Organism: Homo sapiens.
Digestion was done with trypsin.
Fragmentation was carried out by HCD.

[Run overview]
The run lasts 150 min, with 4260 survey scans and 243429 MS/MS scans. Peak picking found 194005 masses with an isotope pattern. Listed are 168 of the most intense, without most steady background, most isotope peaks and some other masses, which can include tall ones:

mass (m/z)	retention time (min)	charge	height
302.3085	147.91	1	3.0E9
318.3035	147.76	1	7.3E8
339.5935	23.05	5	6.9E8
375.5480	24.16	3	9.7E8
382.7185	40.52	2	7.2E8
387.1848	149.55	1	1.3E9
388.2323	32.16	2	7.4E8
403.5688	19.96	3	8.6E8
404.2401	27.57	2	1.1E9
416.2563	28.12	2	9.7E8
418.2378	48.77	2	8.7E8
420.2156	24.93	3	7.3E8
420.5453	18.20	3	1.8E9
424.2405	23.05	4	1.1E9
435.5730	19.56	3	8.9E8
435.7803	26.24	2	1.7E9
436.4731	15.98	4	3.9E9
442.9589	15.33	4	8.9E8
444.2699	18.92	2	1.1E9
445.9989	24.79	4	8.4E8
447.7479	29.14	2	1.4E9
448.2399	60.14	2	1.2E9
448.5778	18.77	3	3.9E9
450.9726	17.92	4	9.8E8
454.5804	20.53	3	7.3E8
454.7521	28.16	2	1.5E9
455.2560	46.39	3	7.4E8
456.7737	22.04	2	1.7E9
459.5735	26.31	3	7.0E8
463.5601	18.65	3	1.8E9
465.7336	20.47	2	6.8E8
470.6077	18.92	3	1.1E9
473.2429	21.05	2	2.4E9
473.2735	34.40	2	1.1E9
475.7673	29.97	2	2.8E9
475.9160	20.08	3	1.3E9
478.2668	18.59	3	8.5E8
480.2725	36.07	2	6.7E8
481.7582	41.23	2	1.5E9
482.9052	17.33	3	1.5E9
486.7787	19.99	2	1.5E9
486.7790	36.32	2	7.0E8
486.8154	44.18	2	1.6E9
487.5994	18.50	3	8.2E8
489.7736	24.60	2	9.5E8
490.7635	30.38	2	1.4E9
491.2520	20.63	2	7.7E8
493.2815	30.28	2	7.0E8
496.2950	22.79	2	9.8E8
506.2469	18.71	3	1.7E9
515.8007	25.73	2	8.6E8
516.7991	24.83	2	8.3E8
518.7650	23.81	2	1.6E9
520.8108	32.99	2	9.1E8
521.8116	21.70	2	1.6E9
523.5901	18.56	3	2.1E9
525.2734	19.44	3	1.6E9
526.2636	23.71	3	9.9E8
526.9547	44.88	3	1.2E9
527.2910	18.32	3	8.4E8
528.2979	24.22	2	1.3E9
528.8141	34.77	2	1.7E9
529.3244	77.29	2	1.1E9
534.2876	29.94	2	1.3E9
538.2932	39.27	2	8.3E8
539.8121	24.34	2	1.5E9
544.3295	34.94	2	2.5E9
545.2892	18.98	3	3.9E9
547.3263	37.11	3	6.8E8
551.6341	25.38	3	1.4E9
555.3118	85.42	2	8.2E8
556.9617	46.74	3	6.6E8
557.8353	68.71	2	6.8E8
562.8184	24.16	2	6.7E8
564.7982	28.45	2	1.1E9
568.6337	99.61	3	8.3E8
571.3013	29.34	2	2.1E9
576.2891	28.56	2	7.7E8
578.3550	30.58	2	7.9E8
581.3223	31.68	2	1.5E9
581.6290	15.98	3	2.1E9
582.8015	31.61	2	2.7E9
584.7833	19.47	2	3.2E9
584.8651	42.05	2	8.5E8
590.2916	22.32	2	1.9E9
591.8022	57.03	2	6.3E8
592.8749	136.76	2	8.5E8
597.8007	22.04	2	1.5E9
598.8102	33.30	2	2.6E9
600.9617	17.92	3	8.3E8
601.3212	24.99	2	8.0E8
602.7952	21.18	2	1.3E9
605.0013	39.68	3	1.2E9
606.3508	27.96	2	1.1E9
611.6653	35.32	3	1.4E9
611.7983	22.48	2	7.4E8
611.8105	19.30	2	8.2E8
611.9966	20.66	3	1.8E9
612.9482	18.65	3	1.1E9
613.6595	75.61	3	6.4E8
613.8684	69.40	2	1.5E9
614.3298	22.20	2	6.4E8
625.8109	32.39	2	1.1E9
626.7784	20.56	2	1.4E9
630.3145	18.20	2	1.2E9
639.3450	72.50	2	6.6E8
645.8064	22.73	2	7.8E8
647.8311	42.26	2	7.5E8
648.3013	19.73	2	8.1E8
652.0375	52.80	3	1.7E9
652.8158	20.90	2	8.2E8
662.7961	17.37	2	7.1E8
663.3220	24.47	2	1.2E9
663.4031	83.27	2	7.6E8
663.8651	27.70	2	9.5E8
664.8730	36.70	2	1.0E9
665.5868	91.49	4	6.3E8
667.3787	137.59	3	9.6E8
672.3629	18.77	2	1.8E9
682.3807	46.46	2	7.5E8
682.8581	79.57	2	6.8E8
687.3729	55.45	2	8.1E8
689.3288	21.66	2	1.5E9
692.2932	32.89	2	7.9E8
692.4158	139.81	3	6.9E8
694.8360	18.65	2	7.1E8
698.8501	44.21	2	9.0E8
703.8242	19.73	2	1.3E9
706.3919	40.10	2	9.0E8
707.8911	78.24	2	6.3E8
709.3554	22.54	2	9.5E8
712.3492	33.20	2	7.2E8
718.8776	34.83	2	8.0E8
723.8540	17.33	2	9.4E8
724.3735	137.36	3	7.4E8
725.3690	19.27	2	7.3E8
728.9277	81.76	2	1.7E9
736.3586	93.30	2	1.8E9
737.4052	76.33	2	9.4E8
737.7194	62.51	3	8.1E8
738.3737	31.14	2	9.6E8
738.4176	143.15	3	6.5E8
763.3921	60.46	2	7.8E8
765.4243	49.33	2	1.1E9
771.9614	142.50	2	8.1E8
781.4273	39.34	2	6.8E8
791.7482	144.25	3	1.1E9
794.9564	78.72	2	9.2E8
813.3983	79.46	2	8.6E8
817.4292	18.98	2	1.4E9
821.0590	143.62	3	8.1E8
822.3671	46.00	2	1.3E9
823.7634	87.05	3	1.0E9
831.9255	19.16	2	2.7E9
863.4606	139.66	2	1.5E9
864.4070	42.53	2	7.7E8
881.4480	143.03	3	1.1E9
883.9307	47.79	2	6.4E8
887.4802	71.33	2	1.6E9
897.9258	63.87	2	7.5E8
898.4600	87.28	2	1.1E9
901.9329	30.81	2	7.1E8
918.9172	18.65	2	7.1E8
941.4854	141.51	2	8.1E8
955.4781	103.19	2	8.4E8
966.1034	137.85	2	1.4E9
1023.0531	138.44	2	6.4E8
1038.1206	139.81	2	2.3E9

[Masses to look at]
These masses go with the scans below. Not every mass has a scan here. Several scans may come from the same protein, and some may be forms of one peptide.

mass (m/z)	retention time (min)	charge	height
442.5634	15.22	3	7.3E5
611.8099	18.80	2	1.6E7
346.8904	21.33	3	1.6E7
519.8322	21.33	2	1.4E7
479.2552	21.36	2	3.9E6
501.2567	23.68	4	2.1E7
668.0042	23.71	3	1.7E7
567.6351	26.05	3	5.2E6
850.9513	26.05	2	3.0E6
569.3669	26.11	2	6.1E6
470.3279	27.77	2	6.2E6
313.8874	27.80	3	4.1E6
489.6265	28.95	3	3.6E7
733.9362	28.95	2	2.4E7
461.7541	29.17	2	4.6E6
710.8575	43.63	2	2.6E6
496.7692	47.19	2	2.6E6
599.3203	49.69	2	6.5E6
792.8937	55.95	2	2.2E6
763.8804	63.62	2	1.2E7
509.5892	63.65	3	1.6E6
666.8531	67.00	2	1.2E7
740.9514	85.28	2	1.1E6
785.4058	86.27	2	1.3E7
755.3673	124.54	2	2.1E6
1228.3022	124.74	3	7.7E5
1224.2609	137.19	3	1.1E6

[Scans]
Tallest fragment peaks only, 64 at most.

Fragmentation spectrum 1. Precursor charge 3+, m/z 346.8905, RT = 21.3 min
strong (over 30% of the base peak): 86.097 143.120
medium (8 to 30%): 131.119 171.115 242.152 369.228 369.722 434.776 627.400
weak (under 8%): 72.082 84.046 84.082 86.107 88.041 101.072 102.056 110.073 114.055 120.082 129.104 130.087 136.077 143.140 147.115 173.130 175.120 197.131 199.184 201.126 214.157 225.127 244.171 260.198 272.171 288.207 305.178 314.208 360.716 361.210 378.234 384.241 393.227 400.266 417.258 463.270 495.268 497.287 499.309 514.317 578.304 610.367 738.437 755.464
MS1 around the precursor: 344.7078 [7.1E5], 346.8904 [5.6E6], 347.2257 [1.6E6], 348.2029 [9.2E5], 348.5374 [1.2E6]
Best candidate: GLIQLNRPK
Assignment confidence: very high
Protein: Enoyl-CoA hydratase, mitochondrial (ECHS1, P30084)
Peak assignments: 84.046 = imm. Q-NH3 | 84.082 = imm. K-NH3 | 86.097 = imm. L/I | 101.072 = imm. Q | 129.104 = y1-H2O | 130.087 = y1-NH3 | 143.120 = a2 | 147.115 = y1 | 171.115 = b2 | 214.157 = internal IQ-CO | 242.152 = internal IQ | 244.171 = y2 | 314.208 = y5++ | 369.722 = y6-NH3++ | 378.234 = y6++ | 384.241 = internal LNR | 434.776 = y7++ | 497.287 = y4-NH3 | 514.317 = y4 | 610.367 = y5-NH3 | 627.400 = y5 | 738.437 = y6-NH3 | 755.464 = y6

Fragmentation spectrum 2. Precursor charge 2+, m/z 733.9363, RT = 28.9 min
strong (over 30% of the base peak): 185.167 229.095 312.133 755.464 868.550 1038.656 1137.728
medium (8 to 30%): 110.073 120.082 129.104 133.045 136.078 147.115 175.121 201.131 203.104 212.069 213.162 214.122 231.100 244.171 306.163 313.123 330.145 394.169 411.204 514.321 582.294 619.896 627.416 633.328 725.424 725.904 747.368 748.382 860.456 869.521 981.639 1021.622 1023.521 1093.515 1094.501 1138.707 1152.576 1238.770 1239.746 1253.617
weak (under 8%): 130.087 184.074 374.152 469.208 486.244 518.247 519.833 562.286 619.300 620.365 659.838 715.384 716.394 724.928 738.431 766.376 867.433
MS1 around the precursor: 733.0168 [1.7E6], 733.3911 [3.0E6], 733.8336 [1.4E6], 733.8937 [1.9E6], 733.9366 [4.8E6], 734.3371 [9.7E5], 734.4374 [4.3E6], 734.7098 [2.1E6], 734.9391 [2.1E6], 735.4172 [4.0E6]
Against scan 1, this peptide measures about 428.21 Da heavier. The peaks in common include that scan's y1, y2, y4 and y6.
Best candidate: NNTVGLIQLNRPK
Assignment confidence: very high
Protein: Enoyl-CoA hydratase, mitochondrial (ECHS1, P30084)
Peak assignments: 129.104 = y1-H2O | 130.087 = y1-NH3 | 147.115 = y1 | 212.069 = b2-NH3 | 229.095 = b2 | 244.171 = y2 | 312.133 = b3-H2O | 313.123 = b3-NH3 | 330.145 = b3 | 411.204 = b4-H2O | 469.208 = b5-NH3 | 486.244 = b5 | 514.321 = y4 | 519.833 = y9++ | 582.294 = b6-NH3 | 619.896 = y11++ | 724.928 = precursor-H2O++ | 725.424 = precursor-NH3++ | 738.431 = y6-NH3 | 755.464 = y6 | 868.550 = y7 | 981.639 = y8 | 1021.622 = y9-NH3 | 1038.656 = y9 | 1137.728 = y10 | 1238.770 = y11
Probable second peptide in the scan: VITEYLNAQESAK (2+, m/z 733.39): 213.162 = b2 | 633.328 = y6 | 860.456 = y8 | 1023.521 = y9 | 1152.576 = y10 | 1253.617 = y11

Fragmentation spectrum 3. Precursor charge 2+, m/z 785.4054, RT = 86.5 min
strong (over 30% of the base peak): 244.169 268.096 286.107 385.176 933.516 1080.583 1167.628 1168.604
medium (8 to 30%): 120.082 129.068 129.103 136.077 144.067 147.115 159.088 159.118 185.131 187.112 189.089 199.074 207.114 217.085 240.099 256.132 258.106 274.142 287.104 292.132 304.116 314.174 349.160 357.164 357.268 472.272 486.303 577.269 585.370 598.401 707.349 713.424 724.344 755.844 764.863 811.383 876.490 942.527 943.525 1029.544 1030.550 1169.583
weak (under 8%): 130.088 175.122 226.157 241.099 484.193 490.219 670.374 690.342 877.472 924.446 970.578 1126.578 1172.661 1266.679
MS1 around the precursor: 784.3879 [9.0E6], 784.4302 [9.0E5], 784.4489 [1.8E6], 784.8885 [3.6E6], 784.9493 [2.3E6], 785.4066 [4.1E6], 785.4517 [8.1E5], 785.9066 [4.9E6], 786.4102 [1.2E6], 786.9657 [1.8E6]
Best candidate: DTSVSFGYQLDLPK
Assignment confidence: very high
Protein: Mitochondrial import receptor subunit TOM40 homolog (TOMM40, O96008)
Peak assignments: 120.082 = imm. F | 129.103 = y1-H2O | 130.088 = y1-NH3 | 136.077 = imm. Y | 147.115 = y1 | 187.112 = internal SV | 189.089 = a2 | 199.074 = b2-H2O | 217.085 = b2 | 226.157 = y2-H2O | 244.169 = y2 | 256.132 = internal SVS-H2O | 274.142 = internal SVS | 286.107 = b3-H2O | 292.132 = internal YQ | 304.116 = b3 | 385.176 = b4-H2O | 472.272 = y4 | 490.219 = b5 | 585.370 = y5 | 713.424 = y6 | 876.490 = y7 | 933.516 = y8 | 1080.583 = y9 | 1167.628 = y10 | 1266.679 = y11

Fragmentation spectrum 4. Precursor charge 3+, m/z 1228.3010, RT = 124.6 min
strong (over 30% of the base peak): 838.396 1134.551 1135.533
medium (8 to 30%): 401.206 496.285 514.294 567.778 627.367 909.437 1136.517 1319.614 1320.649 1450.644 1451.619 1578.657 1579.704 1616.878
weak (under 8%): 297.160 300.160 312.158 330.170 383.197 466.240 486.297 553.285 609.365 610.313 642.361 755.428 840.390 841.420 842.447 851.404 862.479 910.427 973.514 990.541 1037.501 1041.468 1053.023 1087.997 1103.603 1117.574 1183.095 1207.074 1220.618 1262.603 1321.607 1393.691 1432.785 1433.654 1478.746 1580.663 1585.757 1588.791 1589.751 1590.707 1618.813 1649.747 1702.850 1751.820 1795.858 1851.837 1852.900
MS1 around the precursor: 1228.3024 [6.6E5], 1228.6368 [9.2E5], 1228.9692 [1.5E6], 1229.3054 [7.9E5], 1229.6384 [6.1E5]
Best candidate: ALDTLIQSGPALSHLVSQTTAQMGQPQAPMGSYQR
Assignment confidence: very high
Protein: Nuclear receptor coactivator 5 (NCOA5, Q9HCD5)
Peak assignments: 300.160 = b3 | 383.197 = b4-H2O | 401.206 = b4 | 466.240 = y3 | 486.297 = a5 | 496.285 = b5-H2O | 514.294 = b5 | 567.778 = y10++ | 609.365 = b6-H2O | 627.367 = b6 | 755.428 = b7 | 838.396 = y7 | 842.447 = b8 | 909.437 = y8 | 1037.501 = y9 | 1134.551 = y10 | 1262.603 = y11 | 1319.614 = y12 | 1433.654 = y13-NH3 | 1450.644 = y13 | 1616.878 = b16 | 1649.747 = y15 | 1851.837 = y17

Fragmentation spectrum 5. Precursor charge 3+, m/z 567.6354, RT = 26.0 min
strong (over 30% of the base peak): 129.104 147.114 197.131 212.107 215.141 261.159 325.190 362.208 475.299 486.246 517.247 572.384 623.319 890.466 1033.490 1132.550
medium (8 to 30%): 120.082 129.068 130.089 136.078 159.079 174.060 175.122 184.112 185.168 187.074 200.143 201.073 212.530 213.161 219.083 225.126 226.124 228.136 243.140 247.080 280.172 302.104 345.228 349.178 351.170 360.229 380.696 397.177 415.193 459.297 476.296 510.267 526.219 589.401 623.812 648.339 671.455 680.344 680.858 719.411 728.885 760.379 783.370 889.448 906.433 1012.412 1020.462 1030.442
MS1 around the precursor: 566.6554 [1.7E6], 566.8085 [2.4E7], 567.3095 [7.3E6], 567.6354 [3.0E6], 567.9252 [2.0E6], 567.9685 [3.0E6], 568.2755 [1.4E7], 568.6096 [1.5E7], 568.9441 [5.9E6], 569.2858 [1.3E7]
Best candidate: DAERPVDC[Carbamidomethyl]SVIVVNK
Assignment confidence: very high
Protein: Nuclear receptor coactivator 5 (NCOA5, Q9HCD5)
Peak assignments: 129.104 = y1-H2O | 130.089 = y1-NH3 | 147.114 = y1 | 159.079 = a2 | 187.074 = b2 | 261.159 = y2 | 360.229 = y3 | 459.297 = y4 | 572.384 = y5 | 671.455 = y6 | 783.370 = b7 | 1030.442 = b9

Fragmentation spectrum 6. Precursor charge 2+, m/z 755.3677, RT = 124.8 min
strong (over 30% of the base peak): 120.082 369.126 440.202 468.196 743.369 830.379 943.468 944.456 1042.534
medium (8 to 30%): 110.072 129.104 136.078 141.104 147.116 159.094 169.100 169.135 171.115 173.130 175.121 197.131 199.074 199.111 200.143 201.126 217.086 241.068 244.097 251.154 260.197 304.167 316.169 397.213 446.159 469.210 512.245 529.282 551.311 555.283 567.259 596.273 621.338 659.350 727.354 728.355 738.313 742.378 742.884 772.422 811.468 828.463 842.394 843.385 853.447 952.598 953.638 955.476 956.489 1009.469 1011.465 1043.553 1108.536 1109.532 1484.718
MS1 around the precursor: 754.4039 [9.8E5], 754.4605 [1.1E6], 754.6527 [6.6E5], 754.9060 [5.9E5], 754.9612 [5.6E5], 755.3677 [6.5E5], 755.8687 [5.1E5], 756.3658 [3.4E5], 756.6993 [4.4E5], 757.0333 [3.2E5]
Best candidate: C[Pyro-carbamidomethyl]PQVVISFYEER
Assignment confidence: moderate
Protein: Chromobox protein homolog 1 (CBX1, P83916), if the peptide is right
Peak assignments: 120.082 = imm. F | 136.078 = imm. Y | 175.121 = y1 | 241.068 = b2 | 304.167 = y2 | 369.126 = b3 | 440.202 = a4 | 468.196 = b4 | 567.259 = b5 | 596.273 = y4 | 830.379 = y6 | 943.468 = y7 | 1042.534 = y8

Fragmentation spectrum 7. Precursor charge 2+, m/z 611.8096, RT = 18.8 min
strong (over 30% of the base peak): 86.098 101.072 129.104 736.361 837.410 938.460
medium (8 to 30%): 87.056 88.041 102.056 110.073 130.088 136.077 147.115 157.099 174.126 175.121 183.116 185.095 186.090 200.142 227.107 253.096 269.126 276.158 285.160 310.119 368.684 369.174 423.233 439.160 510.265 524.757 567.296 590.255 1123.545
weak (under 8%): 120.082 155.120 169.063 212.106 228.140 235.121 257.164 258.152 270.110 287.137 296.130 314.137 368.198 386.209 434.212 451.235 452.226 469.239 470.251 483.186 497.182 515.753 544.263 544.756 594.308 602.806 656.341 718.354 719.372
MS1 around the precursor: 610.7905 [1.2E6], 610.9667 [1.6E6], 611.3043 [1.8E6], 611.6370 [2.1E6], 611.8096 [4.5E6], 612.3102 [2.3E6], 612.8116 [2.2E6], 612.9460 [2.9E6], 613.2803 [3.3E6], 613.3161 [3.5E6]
Best candidate: VGQTTPESFEK
Assignment confidence: very high
Protein: A-kinase anchor protein 12 (AKAP12, Q02952)
Peak assignments: 101.072 = imm. Q | 102.056 = imm. E | 120.082 = imm. F | 129.104 = a2 | 130.088 = y1-NH3 | 147.115 = y1 | 157.099 = b2 | 186.090 = internal GQ | 227.107 = internal PE | 257.164 = a3 | 258.152 = y2-H2O | 269.126 = internal GQT-H2O | 276.158 = y2 | 285.160 = b3 | 287.137 = internal GQT | 296.130 = internal PES-H2O | 314.137 = internal PES | 368.198 = b4-H2O | 368.684 = y6++ | 386.209 = b4 | 423.233 = y3 | 510.265 = y4 | 524.757 = y9-H2O++ | 590.255 = internal PESFE | 602.806 = precursor-H2O++ | 718.354 = y6-H2O | 736.361 = y6 | 837.410 = y7 | 938.460 = y8 | 1123.545 = y10

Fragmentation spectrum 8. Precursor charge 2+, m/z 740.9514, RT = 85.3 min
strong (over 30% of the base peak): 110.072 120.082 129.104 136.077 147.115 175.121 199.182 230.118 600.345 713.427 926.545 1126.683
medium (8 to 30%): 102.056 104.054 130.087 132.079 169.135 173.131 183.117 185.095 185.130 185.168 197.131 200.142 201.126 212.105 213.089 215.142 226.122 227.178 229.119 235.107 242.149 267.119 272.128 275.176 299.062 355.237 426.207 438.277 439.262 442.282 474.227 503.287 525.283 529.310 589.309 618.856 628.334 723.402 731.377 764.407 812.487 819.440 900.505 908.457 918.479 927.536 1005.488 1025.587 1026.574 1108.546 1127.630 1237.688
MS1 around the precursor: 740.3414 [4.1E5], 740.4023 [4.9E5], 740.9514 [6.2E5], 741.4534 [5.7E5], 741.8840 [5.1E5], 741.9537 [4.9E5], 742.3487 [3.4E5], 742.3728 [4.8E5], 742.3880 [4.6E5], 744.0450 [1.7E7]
Best candidate: LLQTVNVPIIDGAK
Assignment confidence: very high
Protein: A-kinase anchor protein 12 (AKAP12, Q02952)
Peak assignments: 129.104 = y1-H2O | 130.087 = y1-NH3 | 147.115 = y1 | 199.182 = a2 | 200.142 = y2-H2O | 201.126 = y2-NH3 | 227.178 = b2 | 275.176 = y3 | 355.237 = b3 | 438.277 = b4-H2O | 439.262 = b4-NH3 | 503.287 = y5 | 618.856 = y12-H2O++ | 713.427 = y7 | 812.487 = y8 | 926.545 = y9 | 1025.587 = y10 | 1237.688 = y12-NH3

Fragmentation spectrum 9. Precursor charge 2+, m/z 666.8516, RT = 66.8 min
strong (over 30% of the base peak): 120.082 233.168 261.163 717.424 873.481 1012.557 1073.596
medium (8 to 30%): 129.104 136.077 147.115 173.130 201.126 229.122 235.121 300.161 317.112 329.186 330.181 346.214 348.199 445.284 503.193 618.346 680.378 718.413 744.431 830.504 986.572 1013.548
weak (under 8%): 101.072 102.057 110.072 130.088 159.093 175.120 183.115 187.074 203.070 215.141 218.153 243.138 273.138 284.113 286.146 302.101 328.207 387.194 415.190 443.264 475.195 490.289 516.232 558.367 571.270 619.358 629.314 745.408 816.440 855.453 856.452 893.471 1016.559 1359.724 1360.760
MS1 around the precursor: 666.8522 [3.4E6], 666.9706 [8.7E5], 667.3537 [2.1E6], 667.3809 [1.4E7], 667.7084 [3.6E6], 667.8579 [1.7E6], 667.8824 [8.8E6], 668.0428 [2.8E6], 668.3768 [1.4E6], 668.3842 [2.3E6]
Best candidate: DSNWIVGATLEK
Assignment confidence: very high
Protein: Mitochondrial import receptor subunit TOM40 homolog (TOMM40, O96008)
Peak assignments: 102.057 = imm. E | 129.104 = y1-H2O | 130.088 = y1-NH3 | 147.115 = y1 | 159.093 = imm. W | 203.070 = b2 | 317.112 = b3 | 475.195 = a4 | 490.289 = y4 | 503.193 = b4 | 618.346 = y6 | 717.424 = y7 | 830.504 = y8 | 1016.559 = y9

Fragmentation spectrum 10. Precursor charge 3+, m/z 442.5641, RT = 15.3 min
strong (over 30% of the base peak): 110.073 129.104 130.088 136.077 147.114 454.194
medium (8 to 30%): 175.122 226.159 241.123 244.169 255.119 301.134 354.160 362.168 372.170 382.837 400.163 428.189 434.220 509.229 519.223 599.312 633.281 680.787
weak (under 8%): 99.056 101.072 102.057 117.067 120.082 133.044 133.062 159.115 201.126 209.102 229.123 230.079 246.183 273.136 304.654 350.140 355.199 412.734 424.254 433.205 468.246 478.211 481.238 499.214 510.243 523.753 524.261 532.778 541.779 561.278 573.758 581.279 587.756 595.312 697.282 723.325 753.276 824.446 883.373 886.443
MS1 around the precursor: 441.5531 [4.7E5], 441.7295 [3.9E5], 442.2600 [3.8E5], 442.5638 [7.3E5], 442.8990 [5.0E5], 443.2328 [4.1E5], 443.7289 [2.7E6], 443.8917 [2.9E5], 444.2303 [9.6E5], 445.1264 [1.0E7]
Best candidate: GSVEEPKPEEPK
Assignment confidence: high
Protein: A-kinase anchor protein 12 (AKAP12, Q02952)
Peak assignments: 102.057 = imm. E | 117.067 = a2 | 129.104 = y1-H2O | 130.088 = y1-NH3 | 147.114 = y1 | 226.159 = y2-H2O | 244.169 = y2 | 355.199 = y3-H2O | 412.734 = y7++ | 468.246 = y8-H2O++ | 532.778 = y9-H2O++ | 541.779 = y9++ | 581.279 = b11-H2O++ | 599.312 = y5

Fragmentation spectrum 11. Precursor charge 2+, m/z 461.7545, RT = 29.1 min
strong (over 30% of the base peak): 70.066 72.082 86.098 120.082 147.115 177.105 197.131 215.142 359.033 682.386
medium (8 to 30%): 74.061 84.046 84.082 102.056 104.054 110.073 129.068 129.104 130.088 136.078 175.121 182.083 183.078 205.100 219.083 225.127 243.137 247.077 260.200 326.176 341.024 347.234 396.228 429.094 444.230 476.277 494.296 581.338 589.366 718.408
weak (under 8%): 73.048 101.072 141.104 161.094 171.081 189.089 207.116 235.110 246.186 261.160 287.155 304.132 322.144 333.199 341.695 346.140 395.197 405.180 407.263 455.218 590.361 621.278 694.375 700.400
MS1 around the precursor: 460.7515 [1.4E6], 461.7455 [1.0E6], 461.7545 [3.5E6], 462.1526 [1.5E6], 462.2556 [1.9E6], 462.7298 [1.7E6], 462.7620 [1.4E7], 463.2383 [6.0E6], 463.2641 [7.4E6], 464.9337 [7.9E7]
Best candidate: GFEIETVK
Assignment confidence: very high
Protein: Asparagine synthetase [glutamine-hydrolyzing] (ASNS, P08243)
Peak assignments: 72.082 = imm. V | 74.061 = imm. T | 84.046 = imm. E-H2O | 84.082 = imm. K-NH3 | 86.098 = imm. L/I | 102.056 = imm. E | 120.082 = imm. F | 129.104 = y1-H2O | 130.088 = y1-NH3 | 147.115 = y1 | 177.105 = a2 | 205.100 = b2 | 246.186 = y2 | 347.234 = y3 | 476.277 = y4 | 589.366 = y5 | 700.400 = y6-H2O | 718.408 = y6

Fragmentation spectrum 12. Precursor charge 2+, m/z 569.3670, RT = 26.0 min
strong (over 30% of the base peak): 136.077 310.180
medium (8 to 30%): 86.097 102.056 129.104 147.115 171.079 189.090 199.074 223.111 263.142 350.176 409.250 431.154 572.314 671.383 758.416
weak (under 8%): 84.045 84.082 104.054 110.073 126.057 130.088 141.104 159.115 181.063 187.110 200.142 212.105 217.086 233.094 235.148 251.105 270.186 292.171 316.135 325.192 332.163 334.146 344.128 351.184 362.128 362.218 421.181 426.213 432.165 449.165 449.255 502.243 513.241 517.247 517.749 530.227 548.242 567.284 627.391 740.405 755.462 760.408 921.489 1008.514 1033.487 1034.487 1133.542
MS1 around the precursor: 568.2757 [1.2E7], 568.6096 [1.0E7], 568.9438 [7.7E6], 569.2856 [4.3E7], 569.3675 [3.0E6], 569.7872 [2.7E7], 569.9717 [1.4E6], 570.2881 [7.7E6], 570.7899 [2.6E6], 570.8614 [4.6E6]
Best candidate: VGLIQLNRPK
Assignment confidence: very low
Protein: Enoyl-CoA hydratase, mitochondrial (ECHS1, P30084), if the peptide is right
Peak assignments: 84.045 = imm. Q-NH3 | 84.082 = imm. K-NH3 | 86.097 = imm. L/I | 129.104 = a2 | 130.088 = y1-NH3 | 147.115 = y1 | 270.186 = b3 | 627.391 = y5 | 755.462 = y6

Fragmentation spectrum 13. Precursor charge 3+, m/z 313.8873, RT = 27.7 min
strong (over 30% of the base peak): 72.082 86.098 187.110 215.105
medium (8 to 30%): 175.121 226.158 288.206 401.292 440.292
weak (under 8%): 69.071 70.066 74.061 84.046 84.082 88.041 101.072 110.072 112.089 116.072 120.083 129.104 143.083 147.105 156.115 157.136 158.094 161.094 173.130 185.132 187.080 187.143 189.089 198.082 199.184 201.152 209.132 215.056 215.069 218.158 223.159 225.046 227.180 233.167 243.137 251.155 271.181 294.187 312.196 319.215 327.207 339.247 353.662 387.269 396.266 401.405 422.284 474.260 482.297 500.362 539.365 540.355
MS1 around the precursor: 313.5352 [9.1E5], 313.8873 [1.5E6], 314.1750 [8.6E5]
Best candidate: KPTLVILR
Assignment confidence: very high
Protein: Actin-related protein 2/3 complex subunit 1B (ARPC1B, O15143) (or a close relative)
Peak assignments: 70.066 = imm. P | 72.082 = imm. V | 74.061 = imm. T | 84.082 = imm. K-NH3 | 86.098 = imm. L/I | 112.089 = imm. R-NH3 | 158.094 = y1-NH3 | 175.121 = y1 | 199.184 = internal IL-CO | 201.152 = y3++ | 209.132 = b2-NH3 | 226.158 = b2 | 227.180 = internal IL | 271.181 = y2-NH3 | 288.206 = y2 | 294.187 = internal PTL-H2O | 312.196 = internal PTL | 327.207 = b3 | 401.292 = y3 | 422.284 = b4-H2O | 440.292 = b4 | 500.362 = y4 | 539.365 = b5

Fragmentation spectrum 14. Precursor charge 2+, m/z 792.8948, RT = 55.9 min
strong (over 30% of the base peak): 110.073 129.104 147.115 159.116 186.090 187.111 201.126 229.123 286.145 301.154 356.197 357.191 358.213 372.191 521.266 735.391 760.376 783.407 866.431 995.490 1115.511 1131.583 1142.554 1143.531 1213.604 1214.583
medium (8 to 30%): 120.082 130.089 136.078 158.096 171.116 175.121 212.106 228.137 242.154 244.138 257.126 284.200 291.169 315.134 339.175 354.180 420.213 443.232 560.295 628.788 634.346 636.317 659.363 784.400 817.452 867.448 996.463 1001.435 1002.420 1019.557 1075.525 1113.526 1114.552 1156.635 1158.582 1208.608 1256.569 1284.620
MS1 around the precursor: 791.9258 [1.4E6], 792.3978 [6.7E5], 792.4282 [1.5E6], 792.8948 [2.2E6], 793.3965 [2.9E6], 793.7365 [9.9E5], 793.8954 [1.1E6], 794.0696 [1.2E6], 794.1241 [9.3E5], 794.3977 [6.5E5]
Best candidate: SVNAAFEMTLTEGSK
Assignment confidence: very high
Protein: Enoyl-CoA hydratase, mitochondrial (ECHS1, P30084)
Peak assignments: 120.082 = imm. F | 129.104 = y1-H2O | 130.089 = y1-NH3 | 147.115 = y1 | 159.116 = a2 | 187.111 = b2 | 257.126 = internal NAA | 291.169 = y3 | 301.154 = b3 | 354.180 = b4-H2O | 356.197 = internal VNAA | 372.191 = b4 | 420.213 = y4 | 443.232 = b5 | 521.266 = y5 | 634.346 = y6 | 735.391 = y7 | 866.431 = y8 | 995.490 = y9 | 1142.554 = y10 | 1213.604 = y11 | 1284.620 = y12

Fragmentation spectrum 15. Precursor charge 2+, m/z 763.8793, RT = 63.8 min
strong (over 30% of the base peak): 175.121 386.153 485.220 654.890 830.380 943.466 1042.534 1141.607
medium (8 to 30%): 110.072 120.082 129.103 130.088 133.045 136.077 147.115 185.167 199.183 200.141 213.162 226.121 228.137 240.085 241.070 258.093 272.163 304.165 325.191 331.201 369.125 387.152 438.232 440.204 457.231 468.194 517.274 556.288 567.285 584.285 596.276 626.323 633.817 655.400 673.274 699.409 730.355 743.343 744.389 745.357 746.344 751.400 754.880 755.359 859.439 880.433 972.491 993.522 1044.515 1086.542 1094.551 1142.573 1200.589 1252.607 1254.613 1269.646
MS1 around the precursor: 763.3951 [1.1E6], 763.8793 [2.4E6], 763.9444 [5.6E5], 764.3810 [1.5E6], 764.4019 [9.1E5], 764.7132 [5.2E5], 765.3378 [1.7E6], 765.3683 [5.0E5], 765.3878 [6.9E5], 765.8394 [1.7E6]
Best candidate: C[Carbamidomethyl]PQVVISFYEER
Assignment confidence: very high
Protein: Chromobox protein homolog 1 (CBX1, P83916)
Peak assignments: 120.082 = imm. F | 133.045 = a1 | 136.077 = imm. Y | 175.121 = y1 | 185.167 = internal VI-CO | 200.141 = internal QV-CO | 213.162 = internal VI | 226.121 = internal PQ | 228.137 = internal QV | 240.085 = b2-H2O | 258.093 = b2 | 304.165 = y2 | 325.191 = internal PQV | 369.125 = b3-NH3 | 386.153 = b3 | 457.231 = a4 | 468.194 = b4-NH3 | 485.220 = b4 | 584.285 = b5 | 596.276 = y4 | 626.323 = y10-H2O++ | 743.343 = y5 | 754.880 = precursor-H2O++ | 755.359 = precursor-NH3++ | 830.380 = y6 | 943.466 = y7 | 1042.534 = y8 | 1094.551 = b9 | 1141.607 = y9 | 1269.646 = y10

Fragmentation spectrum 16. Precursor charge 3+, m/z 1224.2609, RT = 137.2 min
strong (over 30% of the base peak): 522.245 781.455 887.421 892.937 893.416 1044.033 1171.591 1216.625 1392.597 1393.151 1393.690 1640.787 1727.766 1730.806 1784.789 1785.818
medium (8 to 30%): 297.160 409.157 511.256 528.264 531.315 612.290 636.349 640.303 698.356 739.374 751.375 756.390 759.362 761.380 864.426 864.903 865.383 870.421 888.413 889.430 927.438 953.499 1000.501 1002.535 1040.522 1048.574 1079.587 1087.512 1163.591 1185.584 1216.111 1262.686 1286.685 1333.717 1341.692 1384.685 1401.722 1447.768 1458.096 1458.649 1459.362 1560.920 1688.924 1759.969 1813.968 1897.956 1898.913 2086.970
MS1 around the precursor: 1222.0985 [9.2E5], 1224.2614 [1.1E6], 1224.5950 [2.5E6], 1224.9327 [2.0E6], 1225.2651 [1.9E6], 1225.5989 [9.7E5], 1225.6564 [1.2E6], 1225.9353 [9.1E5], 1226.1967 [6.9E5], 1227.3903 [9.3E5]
Best candidate: IAGTNAEVMPAQWEFQIGPC[Carbamidomethyl]EGISMGDHLWVAR
Assignment confidence: high
Protein: Glutamine synthetase (GLUL, P15104)
Peak assignments: 511.256 = b6-NH3 | 640.303 = b7-NH3 | 739.374 = b8-NH3 | 756.390 = b8 | 781.455 = y6 | 887.421 = b9 | 953.499 = y8 | 1171.591 = y10 | 1341.692 = y12 | 1727.766 = y15 | 1784.789 = y16

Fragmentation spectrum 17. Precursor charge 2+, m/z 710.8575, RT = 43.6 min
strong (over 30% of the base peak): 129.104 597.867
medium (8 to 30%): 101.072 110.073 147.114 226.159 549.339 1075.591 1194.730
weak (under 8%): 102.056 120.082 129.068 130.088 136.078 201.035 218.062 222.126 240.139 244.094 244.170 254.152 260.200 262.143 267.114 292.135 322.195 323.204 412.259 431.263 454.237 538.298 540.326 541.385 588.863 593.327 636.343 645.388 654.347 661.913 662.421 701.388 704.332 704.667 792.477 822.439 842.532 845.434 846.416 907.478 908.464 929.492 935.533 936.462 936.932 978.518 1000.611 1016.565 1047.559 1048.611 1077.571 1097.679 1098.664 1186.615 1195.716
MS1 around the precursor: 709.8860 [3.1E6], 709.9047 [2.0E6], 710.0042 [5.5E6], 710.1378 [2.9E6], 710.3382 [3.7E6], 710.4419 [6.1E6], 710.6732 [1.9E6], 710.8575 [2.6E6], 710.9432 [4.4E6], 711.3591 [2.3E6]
Best candidate: GC[Carbamidomethyl]QPGEFTLGNIK
Assignment confidence: very high
Protein: Neutrophil gelatinase-associated lipocalin (LCN2, P80188)
Peak assignments: 101.072 = imm. Q | 102.056 = imm. E | 120.082 = imm. F | 129.104 = y1-H2O | 130.088 = y1-NH3 | 147.114 = y1 | 218.062 = b2 | 260.200 = y2 | 323.204 = y6++ | 431.263 = y4 | 538.298 = y10++ | 593.327 = y11-H2O++ | 792.477 = y7 | 1075.591 = y10 | 1186.615 = y11-NH3

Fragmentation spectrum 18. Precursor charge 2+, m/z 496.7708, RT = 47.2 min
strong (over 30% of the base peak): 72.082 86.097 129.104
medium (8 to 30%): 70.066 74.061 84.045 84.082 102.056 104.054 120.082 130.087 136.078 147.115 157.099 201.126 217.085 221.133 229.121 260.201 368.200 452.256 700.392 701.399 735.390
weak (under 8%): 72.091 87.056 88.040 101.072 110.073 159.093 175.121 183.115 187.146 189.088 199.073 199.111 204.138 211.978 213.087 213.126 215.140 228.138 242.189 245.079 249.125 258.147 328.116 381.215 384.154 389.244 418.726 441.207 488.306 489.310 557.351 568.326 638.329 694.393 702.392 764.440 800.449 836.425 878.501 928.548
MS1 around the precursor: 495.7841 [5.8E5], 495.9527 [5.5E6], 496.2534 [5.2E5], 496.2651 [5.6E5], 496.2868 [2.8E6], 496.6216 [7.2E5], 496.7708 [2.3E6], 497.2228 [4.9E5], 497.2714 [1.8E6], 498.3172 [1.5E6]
Best candidate: GVTPWASFK
Assignment confidence: very high
Protein: A-kinase anchor protein 12 (AKAP12, Q02952)
Peak assignments: 70.066 = imm. P | 72.082 = imm. V | 74.061 = imm. T | 84.082 = imm. K-NH3 | 120.082 = imm. F | 129.104 = a2 | 130.087 = y1-NH3 | 147.115 = y1 | 157.099 = b2 | 159.093 = imm. W | 183.115 = internal VT-H2O | 199.111 = internal TP | 201.126 = internal VT | 258.147 = b3 | 368.200 = y6++ | 381.215 = y3 | 418.726 = y7++ | 452.256 = y4 | 638.329 = y5 | 735.390 = y6 | 836.425 = y7

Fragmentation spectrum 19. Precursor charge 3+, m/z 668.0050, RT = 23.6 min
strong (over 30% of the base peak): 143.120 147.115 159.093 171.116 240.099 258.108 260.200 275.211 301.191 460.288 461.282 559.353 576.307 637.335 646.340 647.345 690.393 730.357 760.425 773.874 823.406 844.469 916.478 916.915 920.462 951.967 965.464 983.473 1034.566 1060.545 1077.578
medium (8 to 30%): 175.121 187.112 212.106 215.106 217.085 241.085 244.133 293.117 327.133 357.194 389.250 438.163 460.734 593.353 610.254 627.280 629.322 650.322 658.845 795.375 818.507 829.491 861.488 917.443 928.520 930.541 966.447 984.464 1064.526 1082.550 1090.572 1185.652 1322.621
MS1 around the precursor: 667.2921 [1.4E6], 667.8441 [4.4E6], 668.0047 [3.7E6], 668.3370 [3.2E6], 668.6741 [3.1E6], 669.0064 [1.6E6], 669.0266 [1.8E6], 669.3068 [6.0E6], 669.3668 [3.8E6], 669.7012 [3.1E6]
Best candidate: VAWVSHDSTVC[Carbamidomethyl]LADADKK
Assignment confidence: very high
Protein: Actin-related protein 2/3 complex subunit 1B (ARPC1B, O15143)
Peak assignments: 143.120 = a2 | 147.115 = y1 | 159.093 = imm. W | 171.116 = b2 | 187.112 = y3-NH3++ | 244.133 = internal DK | 275.211 = y2 | 357.194 = b3 | 460.734 = y8++ | 461.282 = y4 | 576.307 = y5 | 647.345 = y6 | 730.357 = y13++ | 760.425 = y7 | 773.874 = y14++ | 823.406 = y15++ | 920.462 = y8 | 951.967 = y17++ | 965.464 = b9-H2O | 983.473 = b9 | 1064.526 = b10-H2O | 1082.550 = b10

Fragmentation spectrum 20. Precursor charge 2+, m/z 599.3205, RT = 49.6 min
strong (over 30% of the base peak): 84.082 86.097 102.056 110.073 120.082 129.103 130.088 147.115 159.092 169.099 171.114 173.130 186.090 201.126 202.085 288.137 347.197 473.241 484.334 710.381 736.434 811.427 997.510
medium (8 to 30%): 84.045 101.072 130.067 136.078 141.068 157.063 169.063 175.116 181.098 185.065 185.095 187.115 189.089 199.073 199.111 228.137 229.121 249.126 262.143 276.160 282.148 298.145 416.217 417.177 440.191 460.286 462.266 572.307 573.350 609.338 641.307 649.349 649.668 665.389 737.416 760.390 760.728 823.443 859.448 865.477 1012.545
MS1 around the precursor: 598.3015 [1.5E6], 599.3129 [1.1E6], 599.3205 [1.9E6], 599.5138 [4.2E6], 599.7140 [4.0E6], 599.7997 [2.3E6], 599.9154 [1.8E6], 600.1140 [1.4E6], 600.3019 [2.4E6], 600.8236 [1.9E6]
Best candidate: ANFEYIIAEK
Assignment confidence: very high
Protein: Enoyl-CoA hydratase, mitochondrial (ECHS1, P30084)
Peak assignments: 84.045 = imm. E-H2O | 84.082 = imm. K-NH3 | 86.097 = imm. L/I | 102.056 = imm. E | 120.082 = imm. F | 129.103 = y1-H2O | 130.088 = y1-NH3 | 136.078 = imm. Y | 147.115 = y1 | 169.063 = b2-NH3 | 186.090 = b2 | 276.160 = y2 | 347.197 = y3 | 460.286 = y4 | 736.434 = y6 | 865.477 = y7 | 1012.545 = y8

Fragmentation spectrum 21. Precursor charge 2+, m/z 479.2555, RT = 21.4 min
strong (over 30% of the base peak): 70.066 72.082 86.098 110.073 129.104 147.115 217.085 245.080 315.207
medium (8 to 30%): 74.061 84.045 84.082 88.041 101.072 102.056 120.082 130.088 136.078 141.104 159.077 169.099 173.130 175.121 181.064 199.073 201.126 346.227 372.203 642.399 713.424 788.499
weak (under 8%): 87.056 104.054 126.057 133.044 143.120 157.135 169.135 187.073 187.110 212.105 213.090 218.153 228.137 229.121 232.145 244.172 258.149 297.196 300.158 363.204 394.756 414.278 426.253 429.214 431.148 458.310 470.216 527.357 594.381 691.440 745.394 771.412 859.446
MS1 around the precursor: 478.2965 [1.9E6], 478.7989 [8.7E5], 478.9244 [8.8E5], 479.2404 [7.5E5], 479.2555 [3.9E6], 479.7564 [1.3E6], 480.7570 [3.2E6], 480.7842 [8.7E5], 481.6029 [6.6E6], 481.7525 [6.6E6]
Best candidate: DEADLVPAK
Assignment confidence: very high
Protein: Chromobox protein homolog 1 (CBX1, P83916)
Peak assignments: 70.066 = imm. P | 72.082 = imm. V | 84.045 = imm. E-H2O | 84.082 = imm. K-NH3 | 86.098 = imm. L/I | 88.041 = a1 | 102.056 = imm. E | 129.104 = y1-H2O | 130.088 = y1-NH3 | 141.104 = internal PA-CO | 147.115 = y1 | 159.077 = internal AD-CO | 169.099 = internal PA | 187.073 = internal AD | 201.126 = y2-NH3 | 217.085 = a2 | 218.153 = y2 | 229.121 = internal DL | 245.080 = b2 | 297.196 = y3-H2O | 300.158 = internal ADL | 315.207 = y3 | 414.278 = y4 | 431.148 = b4 | 527.357 = y5 | 642.399 = y6 | 713.424 = y7

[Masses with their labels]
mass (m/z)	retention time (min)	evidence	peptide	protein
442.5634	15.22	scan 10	GSVEEPKPEEPK	AKAP12
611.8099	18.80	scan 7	VGQTTPESFEK	AKAP12
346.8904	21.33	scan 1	GLIQLNRPK	ECHS1
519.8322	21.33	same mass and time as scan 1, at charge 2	GLIQLNRPK	ECHS1
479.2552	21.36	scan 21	DEADLVPAK	CBX1
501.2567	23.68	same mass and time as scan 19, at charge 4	VAWVSHDSTVC[Carbamidomethyl]LADADKK	ARPC1B
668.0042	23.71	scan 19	VAWVSHDSTVC[Carbamidomethyl]LADADKK	ARPC1B
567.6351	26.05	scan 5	DAERPVDC[Carbamidomethyl]SVIVVNK	NCOA5
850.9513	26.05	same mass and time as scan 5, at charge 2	DAERPVDC[Carbamidomethyl]SVIVVNK	NCOA5
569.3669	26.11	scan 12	VGLIQLNRPK (only a guess)	ECHS1, if the peptide is right
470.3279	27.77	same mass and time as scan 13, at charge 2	KPTLVILR	ARPC1B (or a close relative)
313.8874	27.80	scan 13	KPTLVILR	ARPC1B (or a close relative)
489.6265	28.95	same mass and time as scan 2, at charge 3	NNTVGLIQLNRPK	ECHS1
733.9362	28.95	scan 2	NNTVGLIQLNRPK	ECHS1
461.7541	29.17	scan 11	GFEIETVK	ASNS
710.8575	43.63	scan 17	GC[Carbamidomethyl]QPGEFTLGNIK	LCN2
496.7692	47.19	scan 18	GVTPWASFK	AKAP12
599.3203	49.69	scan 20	ANFEYIIAEK	ECHS1
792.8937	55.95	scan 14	SVNAAFEMTLTEGSK	ECHS1
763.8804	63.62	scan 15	C[Carbamidomethyl]PQVVISFYEER	CBX1
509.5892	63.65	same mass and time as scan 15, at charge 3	C[Carbamidomethyl]PQVVISFYEER	CBX1
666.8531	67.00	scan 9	DSNWIVGATLEK	TOMM40
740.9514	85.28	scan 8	LLQTVNVPIIDGAK	AKAP12
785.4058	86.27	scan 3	DTSVSFGYQLDLPK	TOMM40
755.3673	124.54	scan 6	C[Pyro-carbamidomethyl]PQVVISFYEER (uncertain)	CBX1, if the peptide is right
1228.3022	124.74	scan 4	ALDTLIQSGPALSHLVSQTTAQMGQPQAPMGSYQR	NCOA5
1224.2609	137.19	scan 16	IAGTNAEVMPAQWEFQIGPC[Carbamidomethyl]EGISMGDHLWVAR	GLUL

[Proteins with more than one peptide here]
- Scans 1, 2, 14 and 20: 4 peptides of Enoyl-CoA hydratase, mitochondrial (ECHS1, P30084). These scans cover residues 31-40, 44-56 and 243-257 of its 290 residues. Scan 12 may belong here too.
- Scans 3 and 9: 2 peptides of Mitochondrial import receptor subunit TOM40 homolog (TOMM40, O96008). These scans cover residues 296-309 and 319-330 of its 361 residues.
- Scans 4 and 5: 2 peptides of Nuclear receptor coactivator 5 (NCOA5, Q9HCD5). These scans cover residues 193-207 and 543-577 of its 579 residues.
- Scans 7, 8, 10 and 18: 4 peptides of A-kinase anchor protein 12 (AKAP12, Q02952). These scans cover residues 606-614, 659-670, 1112-1122 and 1374-1387 of its 1782 residues.
- Scans 13 and 19: 2 peptides of Actin-related protein 2/3 complex subunit 1B (ARPC1B, O15143). These scans cover residues 87-94 and 217-234 of its 372 residues. 1 of the peptides could also come from a close relative.
- Scans 15 and 21: 2 peptides of Chromobox protein homolog 1 (CBX1, P83916). These scans cover residues 142-150 and 156-167 of its 185 residues. Scan 6 may belong here too.